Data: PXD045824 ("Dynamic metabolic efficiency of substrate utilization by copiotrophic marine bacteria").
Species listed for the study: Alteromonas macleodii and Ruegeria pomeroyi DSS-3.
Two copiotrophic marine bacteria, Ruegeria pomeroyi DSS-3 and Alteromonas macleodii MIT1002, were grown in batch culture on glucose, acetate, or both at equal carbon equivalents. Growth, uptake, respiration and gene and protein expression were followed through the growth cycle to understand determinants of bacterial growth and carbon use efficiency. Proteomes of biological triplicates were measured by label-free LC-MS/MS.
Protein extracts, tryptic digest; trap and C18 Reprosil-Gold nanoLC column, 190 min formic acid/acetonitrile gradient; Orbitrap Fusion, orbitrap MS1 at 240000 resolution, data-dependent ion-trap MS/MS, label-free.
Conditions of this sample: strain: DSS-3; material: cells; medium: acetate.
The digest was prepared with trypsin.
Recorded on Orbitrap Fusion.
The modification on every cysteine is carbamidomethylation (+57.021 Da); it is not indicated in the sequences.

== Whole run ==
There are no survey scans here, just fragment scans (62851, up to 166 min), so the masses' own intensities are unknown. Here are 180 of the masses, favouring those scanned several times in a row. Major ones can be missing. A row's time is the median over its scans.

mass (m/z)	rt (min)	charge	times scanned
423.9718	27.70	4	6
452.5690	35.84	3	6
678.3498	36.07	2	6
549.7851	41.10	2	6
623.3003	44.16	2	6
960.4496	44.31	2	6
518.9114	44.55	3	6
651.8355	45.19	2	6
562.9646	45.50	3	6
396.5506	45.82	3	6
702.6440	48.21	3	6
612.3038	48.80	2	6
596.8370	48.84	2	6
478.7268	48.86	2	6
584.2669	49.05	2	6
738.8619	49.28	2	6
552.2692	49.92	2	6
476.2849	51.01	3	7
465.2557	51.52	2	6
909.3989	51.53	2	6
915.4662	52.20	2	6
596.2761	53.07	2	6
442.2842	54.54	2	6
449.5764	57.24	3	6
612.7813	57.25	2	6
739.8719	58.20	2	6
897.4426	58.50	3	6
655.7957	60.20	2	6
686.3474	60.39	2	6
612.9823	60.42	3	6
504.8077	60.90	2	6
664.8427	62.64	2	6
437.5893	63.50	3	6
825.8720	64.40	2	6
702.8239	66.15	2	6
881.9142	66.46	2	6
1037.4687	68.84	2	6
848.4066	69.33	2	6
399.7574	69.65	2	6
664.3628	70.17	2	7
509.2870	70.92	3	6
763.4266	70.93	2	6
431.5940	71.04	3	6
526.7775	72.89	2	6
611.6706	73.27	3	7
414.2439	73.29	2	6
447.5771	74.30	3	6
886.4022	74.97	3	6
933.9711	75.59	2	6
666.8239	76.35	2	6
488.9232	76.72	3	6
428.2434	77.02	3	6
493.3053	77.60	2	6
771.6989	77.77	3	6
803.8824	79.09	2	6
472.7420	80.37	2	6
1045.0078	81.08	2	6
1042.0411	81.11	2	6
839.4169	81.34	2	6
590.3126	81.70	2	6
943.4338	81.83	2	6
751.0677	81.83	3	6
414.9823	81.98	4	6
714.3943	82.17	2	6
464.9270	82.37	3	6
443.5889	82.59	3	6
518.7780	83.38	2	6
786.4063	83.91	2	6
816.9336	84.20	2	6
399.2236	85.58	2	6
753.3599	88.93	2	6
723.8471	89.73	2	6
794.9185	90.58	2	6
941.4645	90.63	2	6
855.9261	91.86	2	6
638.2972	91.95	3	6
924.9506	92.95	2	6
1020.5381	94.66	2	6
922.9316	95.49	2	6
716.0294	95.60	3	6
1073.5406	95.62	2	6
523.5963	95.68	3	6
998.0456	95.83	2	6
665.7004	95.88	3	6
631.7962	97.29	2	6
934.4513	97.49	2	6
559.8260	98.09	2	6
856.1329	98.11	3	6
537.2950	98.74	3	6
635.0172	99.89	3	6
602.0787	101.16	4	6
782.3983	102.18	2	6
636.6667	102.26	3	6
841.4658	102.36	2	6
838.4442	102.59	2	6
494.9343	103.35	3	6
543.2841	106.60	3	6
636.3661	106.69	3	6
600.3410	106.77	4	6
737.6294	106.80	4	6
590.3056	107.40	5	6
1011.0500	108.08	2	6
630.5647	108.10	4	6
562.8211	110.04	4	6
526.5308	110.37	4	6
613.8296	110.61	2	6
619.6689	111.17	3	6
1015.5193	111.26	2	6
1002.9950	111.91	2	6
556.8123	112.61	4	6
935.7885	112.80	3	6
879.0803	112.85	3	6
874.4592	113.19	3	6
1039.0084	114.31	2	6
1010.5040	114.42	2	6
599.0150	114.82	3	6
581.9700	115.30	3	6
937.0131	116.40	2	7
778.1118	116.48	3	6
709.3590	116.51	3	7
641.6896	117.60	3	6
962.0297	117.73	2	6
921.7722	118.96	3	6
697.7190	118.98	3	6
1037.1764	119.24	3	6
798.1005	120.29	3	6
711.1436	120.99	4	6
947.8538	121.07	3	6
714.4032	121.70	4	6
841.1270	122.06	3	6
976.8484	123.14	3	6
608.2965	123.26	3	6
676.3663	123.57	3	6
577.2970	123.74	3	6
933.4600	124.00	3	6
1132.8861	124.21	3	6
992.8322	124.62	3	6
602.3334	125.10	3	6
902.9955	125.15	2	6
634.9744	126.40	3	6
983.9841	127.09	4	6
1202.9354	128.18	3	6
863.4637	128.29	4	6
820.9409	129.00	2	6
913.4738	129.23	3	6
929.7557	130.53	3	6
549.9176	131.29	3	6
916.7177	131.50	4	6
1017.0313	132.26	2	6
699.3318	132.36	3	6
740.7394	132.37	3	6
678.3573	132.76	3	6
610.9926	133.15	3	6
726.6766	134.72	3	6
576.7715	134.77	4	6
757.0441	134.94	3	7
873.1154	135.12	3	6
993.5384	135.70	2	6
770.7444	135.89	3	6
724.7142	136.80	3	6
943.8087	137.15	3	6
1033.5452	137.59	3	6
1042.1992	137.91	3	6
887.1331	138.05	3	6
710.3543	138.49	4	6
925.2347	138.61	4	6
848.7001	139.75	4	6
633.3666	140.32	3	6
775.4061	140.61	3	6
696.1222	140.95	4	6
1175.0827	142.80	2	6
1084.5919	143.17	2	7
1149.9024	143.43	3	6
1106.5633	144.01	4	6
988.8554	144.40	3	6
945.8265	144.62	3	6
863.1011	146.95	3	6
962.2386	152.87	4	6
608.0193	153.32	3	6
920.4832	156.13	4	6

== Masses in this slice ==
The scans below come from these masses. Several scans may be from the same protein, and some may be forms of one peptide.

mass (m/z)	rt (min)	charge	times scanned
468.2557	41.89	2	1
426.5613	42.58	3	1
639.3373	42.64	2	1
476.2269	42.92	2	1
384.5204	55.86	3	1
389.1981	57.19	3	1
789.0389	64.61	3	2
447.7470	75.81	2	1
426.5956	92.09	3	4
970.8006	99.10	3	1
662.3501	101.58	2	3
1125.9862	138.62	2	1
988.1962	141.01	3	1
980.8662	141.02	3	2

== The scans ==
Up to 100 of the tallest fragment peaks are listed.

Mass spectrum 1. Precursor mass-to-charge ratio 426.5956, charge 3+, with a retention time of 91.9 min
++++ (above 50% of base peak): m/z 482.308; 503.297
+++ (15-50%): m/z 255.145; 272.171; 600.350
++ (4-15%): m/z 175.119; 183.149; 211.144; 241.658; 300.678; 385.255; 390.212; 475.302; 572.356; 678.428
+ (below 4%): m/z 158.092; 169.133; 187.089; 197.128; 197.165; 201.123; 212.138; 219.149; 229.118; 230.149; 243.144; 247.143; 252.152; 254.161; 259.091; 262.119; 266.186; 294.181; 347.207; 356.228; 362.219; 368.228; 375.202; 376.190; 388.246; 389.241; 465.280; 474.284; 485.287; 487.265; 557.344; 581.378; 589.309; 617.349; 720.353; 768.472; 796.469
Marked peaks: [(175.119, "y1"), (272.171, "y2"), (385.255, "y3"), (482.308, "y4"), (241.658, "y4^2"), (581.378, "y5"), (678.428, "y6"), (388.246, "y7^2"), (243.144, "b3"), (390.212, "b4"), (503.297, "b5"), (252.152, "b5^2"), (600.350, "b6"), (300.678, "b6^2"), (796.469, "b8"), (158.092, "y1-NH3"), (254.161, "y2-H2O"), (255.145, "y2-NH3"), (368.228, "y3-NH3"), (465.280, "y4-NH3"), (485.287, "b5-H2O"), (362.219, "a4"), (475.302, "a5"), (572.356, "a6"), (768.472, "a8"), (169.133, "int. PV-CO"), (183.149, "int. LP-CO"), (197.128, "int. PV"), (211.144, "int. LP"), (262.119, "int. GGF"), (294.181, "int. PPV"), (375.202, "int. GGFL")]
Sequence: KGGFLPPVPLPR - high

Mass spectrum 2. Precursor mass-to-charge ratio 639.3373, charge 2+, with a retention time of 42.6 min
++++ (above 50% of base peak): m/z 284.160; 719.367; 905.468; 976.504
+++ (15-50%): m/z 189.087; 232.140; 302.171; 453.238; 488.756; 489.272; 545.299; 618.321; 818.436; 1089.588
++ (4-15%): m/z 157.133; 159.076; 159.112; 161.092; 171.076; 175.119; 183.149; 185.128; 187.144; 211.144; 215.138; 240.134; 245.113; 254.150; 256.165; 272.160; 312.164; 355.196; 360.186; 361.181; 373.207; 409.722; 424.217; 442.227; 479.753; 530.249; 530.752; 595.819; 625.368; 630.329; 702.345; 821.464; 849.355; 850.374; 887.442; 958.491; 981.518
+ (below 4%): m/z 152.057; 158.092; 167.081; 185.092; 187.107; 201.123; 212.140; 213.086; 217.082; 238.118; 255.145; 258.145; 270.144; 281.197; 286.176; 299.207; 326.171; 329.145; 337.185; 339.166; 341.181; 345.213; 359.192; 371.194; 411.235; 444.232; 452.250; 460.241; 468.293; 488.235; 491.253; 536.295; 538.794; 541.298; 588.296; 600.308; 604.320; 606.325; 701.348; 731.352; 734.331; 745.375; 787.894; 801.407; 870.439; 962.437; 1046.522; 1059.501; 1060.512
Marked peaks: [(175.119, "y1"), (232.140, "y2"), (361.181, "y3"), (489.272, "y4"), (618.321, "y5"), (719.367, "y6"), (360.186, "y6^2"), (818.436, "y7"), (409.722, "y7^2"), (905.468, "y8"), (453.238, "y8^2"), (976.504, "y9"), (488.756, "y9^2"), (1089.588, "y10"), (545.299, "y10^2"), (595.819, "y11^2"), (189.087, "b2"), (302.171, "b3"), (373.207, "b4"), (460.241, "b5"), (158.092, "y1-NH3"), (600.308, "y5-H2O"), (702.345, "y6-NH3"), (801.407, "y7-NH3"), (444.232, "y8-H2O^2"), (958.491, "y9-H2O"), (479.753, "y9-H2O^2"), (536.295, "y10-H2O^2"), (171.076, "b2-H2O"), (284.160, "b3-H2O"), (355.196, "b4-H2O"), (442.227, "b5-H2O"), (541.298, "b6-H2O"), (161.092, "a2"), (345.213, "a4"), (630.329, "parent-H2O^2"), (157.133, "int. IA-CO"), (159.076, "int. AS"), (159.112, "int. SV-CO"), (185.128, "int. IA"), (187.107, "int. SV"), (187.144, "int. TI-CO"), (201.123, "int. VT"), (215.138, "int. TI"), (240.134, "int. EK-H2O"), (254.150, "int. IAS-H2O"), (258.145, "int. EK"), (272.160, "int. IAS"), (286.176, "int. TIA"), (341.181, "int. TEK-H2O"), (359.192, "int. TEK"), (488.235, "int. TEKE")]
Sequence: STIASVTEKEGR - high

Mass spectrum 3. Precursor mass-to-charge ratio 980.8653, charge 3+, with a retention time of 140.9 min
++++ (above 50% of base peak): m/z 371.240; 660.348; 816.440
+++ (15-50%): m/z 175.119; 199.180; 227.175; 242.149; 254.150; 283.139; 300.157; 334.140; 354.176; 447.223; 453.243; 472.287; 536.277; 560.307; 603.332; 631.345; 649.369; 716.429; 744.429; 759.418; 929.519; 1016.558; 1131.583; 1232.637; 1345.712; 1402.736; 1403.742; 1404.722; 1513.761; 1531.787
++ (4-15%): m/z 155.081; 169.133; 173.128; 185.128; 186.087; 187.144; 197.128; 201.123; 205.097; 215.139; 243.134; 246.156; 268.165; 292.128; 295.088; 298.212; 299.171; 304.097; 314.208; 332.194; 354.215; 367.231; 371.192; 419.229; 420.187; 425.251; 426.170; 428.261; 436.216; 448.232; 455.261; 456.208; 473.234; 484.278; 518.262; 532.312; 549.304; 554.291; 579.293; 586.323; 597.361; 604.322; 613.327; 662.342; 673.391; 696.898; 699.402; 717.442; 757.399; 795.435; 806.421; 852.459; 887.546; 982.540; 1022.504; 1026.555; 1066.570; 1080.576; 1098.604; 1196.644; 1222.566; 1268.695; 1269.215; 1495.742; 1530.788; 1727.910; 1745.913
Marked peaks: [(175.119, "y1"), (371.240, "y3"), (472.287, "y4"), (603.332, "y5"), (660.348, "y6"), (759.418, "y7"), (816.440, "y8"), (929.519, "y9"), (1016.558, "y10"), (1131.583, "y11"), (1232.637, "y12"), (1345.712, "y13"), (1402.736, "y14"), (1530.788, "y15"), (227.175, "b2"), (560.307, "b5"), (673.391, "b6"), (744.429, "b7"), (1026.555, "b10"), (354.215, "y3-NH3"), (455.261, "y4-NH3"), (1513.761, "y15-NH3"), (1727.910, "y17-NH3"), (1080.576, "b11-NH3"), (199.180, "a2"), (532.312, "a5"), (716.429, "a7"), (155.081, "int. PG"), (169.133, "int. PV-CO"), (173.128, "int. VT-CO"), (185.128, "int. LA"), (186.087, "int. GQ"), (187.144, "int. TI-CO"), (197.128, "int. PV"), (201.123, "int. VT"), (205.097, "int. FG"), (215.139, "int. TI"), (242.149, "int. IQ"), (243.134, "int. EL"), (283.139, "int. PGQ"), (299.171, "int. QAV"), (300.157, "int. GEL"), (314.208, "int. VTI"), (334.140, "int. FGE"), (354.176, "int. APGQ"), (371.192, "int. GELA"), (447.223, "int. LFGE"), (453.243, "int. PGQAV"), (554.291, "int. PGQAVT"), (1403.742, "y14 M+1"), (1531.787, "y15 M+1")]
Sequence: ILFGELAPGQAVTIQGLTDSLGVGMTPVR - high

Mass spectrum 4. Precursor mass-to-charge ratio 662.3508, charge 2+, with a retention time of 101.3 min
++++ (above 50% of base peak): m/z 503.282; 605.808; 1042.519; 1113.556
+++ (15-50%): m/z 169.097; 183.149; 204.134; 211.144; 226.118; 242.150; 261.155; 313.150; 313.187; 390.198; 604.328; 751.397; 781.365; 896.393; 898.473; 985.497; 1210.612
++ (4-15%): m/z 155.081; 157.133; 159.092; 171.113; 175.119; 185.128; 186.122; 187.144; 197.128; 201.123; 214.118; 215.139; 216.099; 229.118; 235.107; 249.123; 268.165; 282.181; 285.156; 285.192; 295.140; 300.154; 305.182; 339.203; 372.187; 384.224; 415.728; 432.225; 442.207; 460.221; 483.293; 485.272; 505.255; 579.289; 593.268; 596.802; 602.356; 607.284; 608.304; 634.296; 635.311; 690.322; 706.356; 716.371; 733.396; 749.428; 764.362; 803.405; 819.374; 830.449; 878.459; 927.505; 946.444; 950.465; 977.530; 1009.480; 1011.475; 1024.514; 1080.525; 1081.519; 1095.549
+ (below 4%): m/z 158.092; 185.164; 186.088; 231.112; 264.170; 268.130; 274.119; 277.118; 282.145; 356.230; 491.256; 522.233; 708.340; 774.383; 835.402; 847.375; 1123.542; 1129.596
Marked peaks: [(204.134, "y2"), (261.155, "y3"), (390.198, "y4"), (503.282, "y5"), (604.328, "y6"), (751.397, "y7"), (898.473, "y8"), (985.497, "y9"), (1042.519, "y10"), (1113.556, "y11"), (1210.612, "y12"), (605.808, "y12^2"), (211.144, "b2"), (282.181, "b3"), (339.203, "b4"), (186.122, "y2-H2O"), (372.187, "y4-H2O"), (485.272, "y5-H2O"), (1024.514, "y10-H2O"), (1095.549, "y11-H2O"), (596.802, "y12-H2O^2"), (264.170, "b3-H2O"), (803.405, "b8-H2O"), (183.149, "a2"), (169.097, "int. PA"), (187.144, "int. TL-CO"), (197.128, "int. TL-H2O"), (215.139, "int. TL"), (216.099, "int. AGS"), (226.118, "int. PAG"), (231.112, "int. FT-H2O"), (235.107, "int. SF"), (249.123, "int. FT"), (282.145, "int. LEG-H2O"), (300.154, "int. LEG"), (313.150, "int. PAGS"), (460.221, "int. PAGSF"), (607.284, "int. PAGSFF")]
Sequence: LPAGSFFTLEGGK - high
Further peaks fit a co-eluting peptide: AVAAAVLGDGNAVEFVPTTGK [z=3] - b2 171.113, b3 242.150, y3 305.182, b4 313.187, b5 384.224, b6 483.293, y8 878.459, y9 977.530

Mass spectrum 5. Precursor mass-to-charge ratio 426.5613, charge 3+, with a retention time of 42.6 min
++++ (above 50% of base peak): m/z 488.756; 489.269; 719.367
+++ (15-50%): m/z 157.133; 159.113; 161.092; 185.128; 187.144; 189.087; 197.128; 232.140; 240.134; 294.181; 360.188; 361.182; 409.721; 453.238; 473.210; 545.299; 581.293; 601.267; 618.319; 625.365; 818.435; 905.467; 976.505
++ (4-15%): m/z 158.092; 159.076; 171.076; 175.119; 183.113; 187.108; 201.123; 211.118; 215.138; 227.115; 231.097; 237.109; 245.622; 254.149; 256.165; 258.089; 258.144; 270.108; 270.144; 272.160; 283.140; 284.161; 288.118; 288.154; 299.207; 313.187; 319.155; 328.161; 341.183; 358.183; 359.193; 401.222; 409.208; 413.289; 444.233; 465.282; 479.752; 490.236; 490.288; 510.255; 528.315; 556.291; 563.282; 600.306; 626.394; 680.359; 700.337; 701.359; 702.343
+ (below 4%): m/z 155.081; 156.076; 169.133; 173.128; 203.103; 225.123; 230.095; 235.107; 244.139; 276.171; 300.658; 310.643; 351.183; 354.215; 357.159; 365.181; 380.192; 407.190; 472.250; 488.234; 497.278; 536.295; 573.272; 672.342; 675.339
The same neutral mass as scan 2, at another charge and at about the same time. The peaks in common include that scan's y6^2, y7, y7^2, y8, y8^2, y9, y9^2 and y10^2.
Marked peaks: [(175.119, "y1"), (232.140, "y2"), (361.182, "y3"), (618.319, "y5"), (719.367, "y6"), (360.188, "y6^2"), (818.435, "y7"), (409.721, "y7^2"), (905.467, "y8"), (453.238, "y8^2"), (976.505, "y9"), (488.756, "y9^2"), (545.299, "y10^2"), (189.087, "b2"), (158.092, "y1-NH3"), (472.250, "y4-NH3"), (600.306, "y5-H2O"), (300.658, "y5-H2O^2"), (701.359, "y6-H2O"), (702.343, "y6-NH3"), (351.183, "y6-H2O^2"), (444.233, "y8-H2O^2"), (479.752, "y9-H2O^2"), (536.295, "y10-H2O^2"), (171.076, "b2-H2O"), (284.161, "b3-H2O"), (161.092, "a2"), (157.133, "int. IA-CO"), (159.076, "int. AS"), (159.113, "int. SV-CO"), (173.128, "int. VT-CO"), (183.113, "int. VT-H2O"), (185.128, "int. IA"), (187.108, "int. SV"), (187.144, "int. TI-CO"), (197.128, "int. TI-H2O"), (201.123, "int. VT"), (203.103, "int. TE-CO"), (215.138, "int. TI"), (231.097, "int. TE"), (240.134, "int. EK-H2O"), (254.149, "int. IAS-H2O"), (258.144, "int. EK"), (270.144, "int. SVT-H2O"), (272.160, "int. IAS"), (288.154, "int. SVT"), (341.183, "int. TEK-H2O"), (359.193, "int. TEK"), (488.234, "int. TEKE")]
Sequence: STIASVTEKEGR - high
Further peaks fit a co-eluting peptide: SRNDQVATDFK [z=3] - b2 244.139, y2 294.181, b3 358.183, y3 409.208, b4 473.210, y4 510.255, y5 581.293, b5 601.267, y6 680.359, b6 700.337

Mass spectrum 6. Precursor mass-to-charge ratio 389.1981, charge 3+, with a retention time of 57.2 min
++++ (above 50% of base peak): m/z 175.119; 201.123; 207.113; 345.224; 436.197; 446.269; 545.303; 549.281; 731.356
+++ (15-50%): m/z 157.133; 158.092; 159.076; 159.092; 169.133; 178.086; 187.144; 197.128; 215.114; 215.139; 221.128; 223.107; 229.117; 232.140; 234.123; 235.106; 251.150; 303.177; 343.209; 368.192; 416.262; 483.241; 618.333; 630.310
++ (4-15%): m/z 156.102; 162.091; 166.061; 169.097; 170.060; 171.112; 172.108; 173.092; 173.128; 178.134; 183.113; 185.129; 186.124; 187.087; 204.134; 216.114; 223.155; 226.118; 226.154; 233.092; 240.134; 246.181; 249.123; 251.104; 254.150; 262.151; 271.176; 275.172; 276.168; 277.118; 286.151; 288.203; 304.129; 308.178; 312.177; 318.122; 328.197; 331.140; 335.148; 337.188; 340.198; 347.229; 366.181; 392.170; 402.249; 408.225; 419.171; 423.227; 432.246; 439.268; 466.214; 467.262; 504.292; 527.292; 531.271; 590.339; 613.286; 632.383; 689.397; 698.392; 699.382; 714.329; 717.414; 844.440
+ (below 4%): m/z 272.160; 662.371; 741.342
Marked peaks: [(175.119, "y1"), (312.177, "y2"), (483.241, "y4"), (630.310, "y5"), (731.356, "y6"), (366.181, "y6^2"), (844.440, "y7"), (251.104, "b2"), (158.092, "y1-NH3"), (466.214, "y4-NH3"), (613.286, "y5-NH3"), (714.329, "y6-NH3"), (233.092, "b2-H2O"), (304.129, "b3-H2O"), (223.107, "a2"), (254.150, "int. SAL-H2O"), (272.160, "int. SAL")]
Sequence: YSALTFNGHR - high

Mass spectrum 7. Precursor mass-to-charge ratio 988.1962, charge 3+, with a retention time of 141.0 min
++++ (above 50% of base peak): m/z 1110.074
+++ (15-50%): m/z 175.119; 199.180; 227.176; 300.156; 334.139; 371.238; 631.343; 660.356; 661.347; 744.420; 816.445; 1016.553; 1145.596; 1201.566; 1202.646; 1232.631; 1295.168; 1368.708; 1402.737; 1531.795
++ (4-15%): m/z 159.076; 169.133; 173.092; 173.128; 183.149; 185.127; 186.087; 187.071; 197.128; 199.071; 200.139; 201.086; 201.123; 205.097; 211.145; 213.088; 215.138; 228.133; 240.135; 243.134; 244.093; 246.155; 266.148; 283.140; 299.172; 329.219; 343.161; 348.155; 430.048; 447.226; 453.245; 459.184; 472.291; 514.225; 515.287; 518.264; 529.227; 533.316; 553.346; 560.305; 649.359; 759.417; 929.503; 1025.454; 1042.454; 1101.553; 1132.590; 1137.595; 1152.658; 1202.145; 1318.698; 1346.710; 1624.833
Marked peaks: none made
Sequence: unidentified

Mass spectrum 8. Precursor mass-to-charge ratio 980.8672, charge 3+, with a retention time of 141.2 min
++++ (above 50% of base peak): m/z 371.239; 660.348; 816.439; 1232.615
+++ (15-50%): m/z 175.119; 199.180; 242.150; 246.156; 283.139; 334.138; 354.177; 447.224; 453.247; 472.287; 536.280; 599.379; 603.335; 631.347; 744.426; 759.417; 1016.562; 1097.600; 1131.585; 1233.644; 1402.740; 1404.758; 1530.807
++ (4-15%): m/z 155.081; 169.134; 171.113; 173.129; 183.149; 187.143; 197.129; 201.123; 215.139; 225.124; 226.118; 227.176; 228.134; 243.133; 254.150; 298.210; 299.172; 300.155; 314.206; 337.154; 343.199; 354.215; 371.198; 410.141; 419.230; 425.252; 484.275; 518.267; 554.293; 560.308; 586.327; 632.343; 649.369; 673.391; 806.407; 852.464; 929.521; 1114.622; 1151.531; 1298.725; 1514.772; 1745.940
The same precursor as scan 3 and at about the same time. Recurring here: that scan's y7, y8, y9, y10, y11, y12, y14 and y15.
Marked peaks: [(175.119, "y1"), (371.239, "y3"), (472.287, "y4"), (603.335, "y5"), (660.348, "y6"), (759.417, "y7"), (816.439, "y8"), (929.521, "y9"), (1016.562, "y10"), (1131.585, "y11"), (1232.615, "y12"), (1402.740, "y14"), (1530.807, "y15"), (227.176, "b2"), (560.308, "b5"), (673.391, "b6"), (744.426, "b7"), (1097.600, "b11"), (354.215, "y3-NH3"), (228.134, "y4-NH3^2"), (199.180, "a2"), (155.081, "int. PG"), (169.134, "int. PV-CO"), (171.113, "int. AV"), (173.129, "int. VT-CO"), (187.143, "int. TI-CO"), (197.129, "int. PV"), (201.123, "int. VT"), (215.139, "int. TI"), (225.124, "int. EL-H2O"), (226.118, "int. APG"), (242.150, "int. IQ"), (243.133, "int. EL"), (283.139, "int. PGQ"), (299.172, "int. QAV"), (300.155, "int. GEL"), (314.206, "int. VTI"), (334.138, "int. FGE"), (343.199, "int. TIQ"), (354.177, "int. APGQ"), (447.224, "int. LFGE"), (453.247, "int. PGQAV"), (554.293, "int. PGQAVT")]
Sequence: ILFGELAPGQAVTIQGLTDSLGVGMTPVR - high

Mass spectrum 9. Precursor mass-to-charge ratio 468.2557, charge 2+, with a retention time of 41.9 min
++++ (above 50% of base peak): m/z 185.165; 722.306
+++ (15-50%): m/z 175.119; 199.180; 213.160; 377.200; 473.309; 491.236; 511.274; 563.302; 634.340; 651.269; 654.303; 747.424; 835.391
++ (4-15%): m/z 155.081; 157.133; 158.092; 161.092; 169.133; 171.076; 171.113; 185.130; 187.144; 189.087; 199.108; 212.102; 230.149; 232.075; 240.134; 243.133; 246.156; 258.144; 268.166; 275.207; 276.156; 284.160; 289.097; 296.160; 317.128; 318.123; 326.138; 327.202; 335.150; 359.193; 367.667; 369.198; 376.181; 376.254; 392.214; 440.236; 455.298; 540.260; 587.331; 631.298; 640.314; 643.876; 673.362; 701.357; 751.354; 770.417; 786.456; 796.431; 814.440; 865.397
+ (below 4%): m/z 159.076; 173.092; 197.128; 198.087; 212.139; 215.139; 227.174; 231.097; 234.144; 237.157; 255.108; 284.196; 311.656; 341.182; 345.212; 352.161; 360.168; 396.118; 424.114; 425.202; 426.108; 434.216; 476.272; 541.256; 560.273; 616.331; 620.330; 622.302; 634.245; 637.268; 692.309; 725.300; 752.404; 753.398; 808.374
Against scan 2, the neutral mass is about 342.16 Da lighter. Recurring here: scan 2's b2. Shifted by that mass: scan 2's y5 to 276.156 (y2 here), y6 to 377.200 (y3 here), y7 to 476.272 (y4 here), y8 to 563.302 (y5 here), y9 to 634.340 (y6 here).
Marked peaks: [(276.156, "y2"), (377.200, "y3"), (476.272, "y4"), (563.302, "y5"), (634.340, "y6"), (747.424, "y7"), (189.087, "b2"), (258.144, "y2-H2O"), (359.193, "y3-H2O"), (616.331, "y6-H2O"), (171.076, "b2-H2O"), (284.160, "b3-H2O"), (161.092, "a2")]
Sequence: STIASVTEK - high
Further peaks fit a co-eluting peptide: VLACGVCR [z=2] - y1 175.119, b2 213.160, b3 284.196, y2 335.150, y3 434.216, y4 491.236, y5 651.269, y6 722.306, y7 835.391

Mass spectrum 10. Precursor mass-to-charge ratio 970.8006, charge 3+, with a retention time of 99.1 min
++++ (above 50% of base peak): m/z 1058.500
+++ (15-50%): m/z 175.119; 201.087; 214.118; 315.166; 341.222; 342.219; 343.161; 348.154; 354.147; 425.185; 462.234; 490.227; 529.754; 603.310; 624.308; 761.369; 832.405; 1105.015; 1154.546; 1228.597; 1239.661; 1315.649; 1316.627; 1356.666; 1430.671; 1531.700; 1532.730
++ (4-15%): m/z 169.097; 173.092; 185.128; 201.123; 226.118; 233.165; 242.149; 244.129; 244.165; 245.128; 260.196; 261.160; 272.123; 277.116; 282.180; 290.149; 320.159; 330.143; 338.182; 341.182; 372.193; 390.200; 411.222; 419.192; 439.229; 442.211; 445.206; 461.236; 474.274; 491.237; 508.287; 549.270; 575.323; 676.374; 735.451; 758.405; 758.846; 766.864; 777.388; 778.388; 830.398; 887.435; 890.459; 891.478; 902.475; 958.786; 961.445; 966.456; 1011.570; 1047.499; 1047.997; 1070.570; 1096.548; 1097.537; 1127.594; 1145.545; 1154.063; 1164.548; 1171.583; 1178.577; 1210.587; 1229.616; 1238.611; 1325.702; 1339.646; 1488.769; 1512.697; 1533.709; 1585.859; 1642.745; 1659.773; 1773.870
Marked peaks: [(175.119, "y1"), (338.182, "y2"), (439.229, "y3"), (624.308, "y5"), (761.369, "y6"), (832.405, "y7"), (961.445, "y8"), (1058.500, "y9"), (529.754, "y9^2"), (1171.583, "y10"), (1228.597, "y11"), (1315.649, "y12"), (1430.671, "y13"), (1531.700, "y14"), (1659.773, "y15"), (830.398, "y15^2"), (1047.499, "y19^2"), (1105.015, "y20^2"), (1154.546, "y21^2"), (214.118, "b3"), (343.161, "b4"), (490.227, "b5"), (603.310, "b6"), (549.270, "y4-H2O"), (1210.587, "y11-H2O"), (1642.745, "y15-NH3"), (1145.545, "y21-H2O^2"), (315.166, "a4"), (462.234, "a5"), (173.092, "int. AE-CO"), (201.087, "int. AE"), (233.165, "int. FI-CO"), (242.149, "int. LQ"), (261.160, "int. FI"), (272.123, "int. AAE"), (277.116, "int. EF"), (330.143, "int. AEF-H2O"), (348.154, "int. AEF"), (372.193, "int. EFI-H2O"), (390.200, "int. EFI"), (411.222, "int. LPEA"), (419.192, "int. AAEF"), (461.236, "int. AEFI"), (1047.997, "y19^2 M+1")]
Sequence: AAAEFIVN[Deamidated]GTYLQTDSGLPEAHGQTYR - fairly high

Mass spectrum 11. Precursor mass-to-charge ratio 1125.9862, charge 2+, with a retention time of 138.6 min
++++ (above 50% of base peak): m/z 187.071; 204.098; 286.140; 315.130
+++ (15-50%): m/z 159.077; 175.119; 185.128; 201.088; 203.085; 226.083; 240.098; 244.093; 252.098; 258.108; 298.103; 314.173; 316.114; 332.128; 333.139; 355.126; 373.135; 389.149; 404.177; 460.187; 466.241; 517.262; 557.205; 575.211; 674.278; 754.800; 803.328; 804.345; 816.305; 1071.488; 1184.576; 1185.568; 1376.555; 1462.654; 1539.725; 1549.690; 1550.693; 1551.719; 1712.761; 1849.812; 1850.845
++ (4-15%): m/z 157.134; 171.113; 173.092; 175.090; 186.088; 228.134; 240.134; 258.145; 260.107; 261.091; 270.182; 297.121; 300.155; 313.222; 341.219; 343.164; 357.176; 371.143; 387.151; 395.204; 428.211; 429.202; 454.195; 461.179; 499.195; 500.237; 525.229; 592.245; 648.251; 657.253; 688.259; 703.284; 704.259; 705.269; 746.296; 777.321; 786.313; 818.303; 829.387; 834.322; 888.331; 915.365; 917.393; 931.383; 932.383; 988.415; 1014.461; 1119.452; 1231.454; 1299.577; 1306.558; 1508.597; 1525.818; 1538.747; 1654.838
Marked peaks: [(204.098, "y2"), (333.139, "y3"), (404.177, "y4"), (517.262, "y5"), (203.085, "b2"), (332.128, "b3"), (460.187, "b4"), (575.211, "b5"), (674.278, "b6"), (803.328, "b7"), (931.383, "b8"), (988.415, "b9"), (1119.452, "b10"), (1376.555, "b12"), (186.088, "y2-H2O"), (187.071, "y2-NH3"), (315.130, "y3-H2O"), (316.114, "y3-NH3"), (387.151, "y4-NH3"), (500.237, "y5-NH3"), (557.205, "b5-H2O"), (657.253, "b6-NH3"), (786.313, "b7-NH3"), (1231.454, "b11-NH3"), (175.090, "a2"), (228.134, "int. AGV"), (260.107, "int. MAG"), (270.182, "int. GVL"), (314.173, "int. LAE"), (341.219, "int. AGVL"), (343.164, "int. QDV"), (355.126, "int. EQD-H2O"), (373.135, "int. EQD"), (389.149, "int. MEQ"), (428.211, "int. LAEN"), (932.383, "b8 M+1")]
Sequence: AMEQDVEQGMEQMAGVLAENA - high
Further peaks fit a co-eluting peptide: DAVAGSNMNEGGSYGIHYSYDLGGGASFEAGYR [z=3] - y1 175.119, b3 286.140, b4 357.176, y3 395.204, y4 466.241, y7 829.387, y10 1014.461, y11 1071.488, y12 1184.576, y14 1462.654, y15 1549.690, y16 1712.761, y17 1849.812

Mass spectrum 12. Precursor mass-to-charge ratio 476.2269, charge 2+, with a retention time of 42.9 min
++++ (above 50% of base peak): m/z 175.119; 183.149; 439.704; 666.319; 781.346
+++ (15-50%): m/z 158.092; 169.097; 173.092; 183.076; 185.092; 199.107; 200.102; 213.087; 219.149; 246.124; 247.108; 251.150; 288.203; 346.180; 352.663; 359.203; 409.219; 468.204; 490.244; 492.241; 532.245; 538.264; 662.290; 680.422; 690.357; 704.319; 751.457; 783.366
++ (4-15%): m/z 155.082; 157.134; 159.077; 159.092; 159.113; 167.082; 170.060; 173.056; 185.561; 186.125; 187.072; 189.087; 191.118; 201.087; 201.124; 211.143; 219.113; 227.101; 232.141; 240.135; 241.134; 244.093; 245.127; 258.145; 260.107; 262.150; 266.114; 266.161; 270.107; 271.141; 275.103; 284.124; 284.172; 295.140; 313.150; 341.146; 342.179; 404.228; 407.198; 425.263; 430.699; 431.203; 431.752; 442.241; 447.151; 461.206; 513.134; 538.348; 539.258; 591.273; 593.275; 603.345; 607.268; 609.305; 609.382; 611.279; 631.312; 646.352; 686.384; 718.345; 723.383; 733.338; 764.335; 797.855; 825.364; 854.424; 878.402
Marked peaks: [(175.119, "y1"), (262.150, "y2"), (409.219, "y3"), (538.264, "y4"), (666.319, "y6"), (781.346, "y7"), (878.402, "y8"), (439.704, "y8^2"), (169.097, "b2"), (284.124, "b3"), (341.146, "b4"), (158.092, "y1-NH3"), (245.127, "y2-NH3"), (430.699, "y8-H2O^2"), (266.114, "b3-H2O"), (313.150, "a4"), (244.093, "int. DGA"), (270.107, "int. PDG"), (431.203, "y8-H2O^2 M+1")]
Sequence: APDGAEFSR at M+2 - high

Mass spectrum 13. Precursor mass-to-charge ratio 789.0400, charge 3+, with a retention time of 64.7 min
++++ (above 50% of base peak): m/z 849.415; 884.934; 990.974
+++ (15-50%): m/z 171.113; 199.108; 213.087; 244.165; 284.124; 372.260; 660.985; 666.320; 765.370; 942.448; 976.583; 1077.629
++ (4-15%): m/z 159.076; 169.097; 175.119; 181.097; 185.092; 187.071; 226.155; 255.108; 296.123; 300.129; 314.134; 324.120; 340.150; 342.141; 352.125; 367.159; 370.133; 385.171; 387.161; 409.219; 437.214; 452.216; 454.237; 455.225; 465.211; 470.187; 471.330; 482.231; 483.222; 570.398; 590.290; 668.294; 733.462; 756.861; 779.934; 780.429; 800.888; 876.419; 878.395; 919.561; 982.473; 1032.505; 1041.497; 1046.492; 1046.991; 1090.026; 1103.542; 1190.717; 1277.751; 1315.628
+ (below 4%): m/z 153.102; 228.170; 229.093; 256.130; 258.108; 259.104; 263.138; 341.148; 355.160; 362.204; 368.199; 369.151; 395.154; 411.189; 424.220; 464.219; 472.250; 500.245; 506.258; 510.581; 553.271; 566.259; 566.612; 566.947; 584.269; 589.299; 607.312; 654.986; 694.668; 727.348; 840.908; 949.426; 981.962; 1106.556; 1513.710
Marked peaks: [(175.119, "y1"), (409.219, "y3"), (666.320, "y6"), (878.395, "y8"), (553.271, "y10^2"), (765.370, "y14^2"), (800.888, "y15^2"), (849.415, "y16^2"), (884.934, "y17^2"), (942.448, "y18^2"), (990.974, "y19^2"), (1041.497, "y20^2"), (694.668, "y20^3"), (1090.026, "y21^2"), (187.071, "b2"), (284.124, "b3"), (385.171, "b4"), (668.294, "b7"), (756.861, "y14-NH3^2"), (840.908, "y16-NH3^2"), (876.419, "y17-NH3^2"), (981.962, "y19-H2O^2"), (367.159, "b4-H2O"), (159.076, "a2"), (256.130, "a3"), (169.097, "int. AP"), (171.113, "int. PT-CO"), (181.097, "int. PT-H2O"), (185.092, "int. DP-CO"), (199.108, "int. PT"), (213.087, "int. DP"), (258.108, "int. GAE"), (296.123, "int. DPT-H2O"), (314.134, "int. DPT"), (341.148, "int. APDG"), (355.160, "int. DAPA"), (411.189, "int. DPTP"), (452.216, "int. PDAPA"), (454.237, "int. PERA"), (470.187, "int. PDGAE")]
Sequence: ADPTPDAPAPTPERAPDGAEFSR - high
Further peaks fit a co-eluting peptide: AGGNSLTGSVYVVKPK [z=2] - y2 244.165, b4 300.129, y3 372.260, b5 387.161, y4 471.330, b6 500.245, y5 570.398, y6 733.462, y8 919.561, y9 976.583, y10 1077.629, y11 1190.717, y12 1277.751

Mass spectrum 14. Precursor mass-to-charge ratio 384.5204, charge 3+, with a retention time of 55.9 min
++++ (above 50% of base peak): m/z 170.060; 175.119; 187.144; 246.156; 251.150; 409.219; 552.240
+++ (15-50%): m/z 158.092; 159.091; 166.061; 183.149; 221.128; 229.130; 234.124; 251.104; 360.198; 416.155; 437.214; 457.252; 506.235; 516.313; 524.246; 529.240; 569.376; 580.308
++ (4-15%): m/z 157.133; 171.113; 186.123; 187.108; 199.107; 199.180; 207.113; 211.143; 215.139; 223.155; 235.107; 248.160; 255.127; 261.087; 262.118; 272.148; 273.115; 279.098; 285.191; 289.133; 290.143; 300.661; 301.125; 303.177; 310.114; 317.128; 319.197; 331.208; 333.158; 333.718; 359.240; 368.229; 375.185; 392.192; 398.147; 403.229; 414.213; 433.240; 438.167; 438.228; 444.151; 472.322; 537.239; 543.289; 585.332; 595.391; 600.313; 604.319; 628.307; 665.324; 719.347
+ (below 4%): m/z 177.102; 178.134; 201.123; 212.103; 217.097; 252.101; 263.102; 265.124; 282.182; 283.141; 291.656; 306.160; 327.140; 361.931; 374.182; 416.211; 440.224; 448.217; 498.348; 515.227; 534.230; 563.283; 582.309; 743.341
Marked peaks: [(175.119, "y1"), (246.156, "y2"), (409.219, "y3"), (524.246, "y4"), (251.150, "b2"), (414.213, "b3"), (529.240, "b4"), (265.124, "b4^2"), (628.307, "b5"), (743.341, "b6"), (158.092, "y1-NH3"), (229.130, "y2-NH3"), (392.192, "y3-NH3"), (506.235, "y4-H2O"), (223.155, "a2"), (600.313, "a5"), (416.155, "int. HYD"), (515.227, "int. HYDV")]
Sequence: IHYDVDYAR - high
Further peaks fit a co-eluting peptide: DGHQVVLIDR [z=3] - y2 290.143, b3 310.114, y3 403.229, y4 516.313, b5 537.239

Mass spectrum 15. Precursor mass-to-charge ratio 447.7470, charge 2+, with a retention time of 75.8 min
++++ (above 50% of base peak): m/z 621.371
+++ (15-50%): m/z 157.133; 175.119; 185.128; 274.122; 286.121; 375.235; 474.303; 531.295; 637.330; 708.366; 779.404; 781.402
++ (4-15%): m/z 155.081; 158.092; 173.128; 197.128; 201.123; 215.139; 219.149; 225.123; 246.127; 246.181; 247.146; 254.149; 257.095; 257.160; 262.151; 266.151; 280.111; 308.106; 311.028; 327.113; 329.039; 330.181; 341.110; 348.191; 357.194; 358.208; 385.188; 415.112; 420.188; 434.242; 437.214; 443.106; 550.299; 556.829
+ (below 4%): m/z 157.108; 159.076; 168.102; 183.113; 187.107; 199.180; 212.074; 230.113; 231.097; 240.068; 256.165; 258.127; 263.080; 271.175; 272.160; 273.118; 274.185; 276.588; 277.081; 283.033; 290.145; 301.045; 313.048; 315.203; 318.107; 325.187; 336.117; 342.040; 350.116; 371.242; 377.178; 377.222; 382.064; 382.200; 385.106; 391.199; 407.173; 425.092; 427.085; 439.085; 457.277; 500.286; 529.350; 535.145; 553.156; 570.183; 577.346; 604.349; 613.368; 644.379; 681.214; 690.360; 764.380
Marked peaks: [(175.119, "y1"), (274.185, "y2"), (375.235, "y3"), (474.303, "y4"), (621.371, "y5"), (781.402, "y6"), (274.122, "b2"), (157.108, "y1-H2O"), (158.092, "y1-NH3"), (257.160, "y2-NH3"), (358.208, "y3-NH3"), (457.277, "y4-NH3"), (604.349, "y5-NH3"), (764.380, "y6-NH3"), (382.200, "y6-H2O^2"), (246.127, "a2"), (330.181, "int. FVT-H2O"), (348.191, "int. FVT"), (407.173, "int. CFV")]
Sequence: LCFVTVR - high
Further peaks fit a co-eluting peptide: LAASLFDR [z=2] - b2 185.128, b3 256.165, y2 290.145, y3 437.214, y4 550.299, y5 637.330, y6 708.366, y7 779.404

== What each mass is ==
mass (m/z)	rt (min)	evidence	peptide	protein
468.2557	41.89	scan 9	STIASVTEK	FAS1-like dehydratase domain-containing protein (Q5LT16)
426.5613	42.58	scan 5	STIASVTEKEGR	FAS1-like dehydratase domain-containing protein (Q5LT16)
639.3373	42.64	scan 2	STIASVTEKEGR	FAS1-like dehydratase domain-containing protein (Q5LT16)
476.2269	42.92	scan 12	APDGAEFSR at M+2	FAS1-like dehydratase domain-containing protein (Q5LT16)
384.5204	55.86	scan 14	IHYDVDYAR	FAS1-like dehydratase domain-containing protein (Q5LT16)
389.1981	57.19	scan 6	YSALTFNGHR	FAS1-like dehydratase domain-containing protein (Q5LT16)
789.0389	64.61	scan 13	ADPTPDAPAPTPERAPDGAEFSR	FAS1-like dehydratase domain-containing protein (Q5LT16)
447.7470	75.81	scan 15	LCFVTVR	FAS1-like dehydratase domain-containing protein (Q5LT16)
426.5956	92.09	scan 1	KGGFLPPVPLPR	FAS1-like dehydratase domain-containing protein (Q5LT16)
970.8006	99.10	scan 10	AAAEFIVN[Deamidated]GTYLQTDSGLPEAHGQTYR	SnoaL-like domain-containing protein (Q5LLF3)
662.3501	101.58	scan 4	LPAGSFFTLEGGK	SnoaL-like domain-containing protein (Q5LLF3)
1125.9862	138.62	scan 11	AMEQDVEQGMEQMAGVLAENA	Transcriptional regulator, GntR family (Q5LMU2)
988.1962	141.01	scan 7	unassigned	-
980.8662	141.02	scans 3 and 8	ILFGELAPGQAVTIQGLTDSLGVGMTPVR	Transcriptional regulator, GntR family (Q5LMU2)

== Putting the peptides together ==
- Scans 1, 2, 5, 6, 9, 12, 13, 14 and 15: 8 peptides of FAS1-like dehydratase domain-containing protein (SPO1598, Q5LT16). These scans cover residues 70-81, 105-116, 120-126, 147-169 and 181-199 of its 277 residues.
- Scans 3, 8 and 11: 2 peptides of Transcriptional regulator, GntR family (SPO3470, Q5LMU2). These scans cover residues 30-58 and 206-226 of its 226 residues.
- Scans 4 and 10: 2 peptides of SnoaL-like domain-containing protein (SPOA0074, Q5LLF3). These scans cover residues 73-112 of its 132 residues.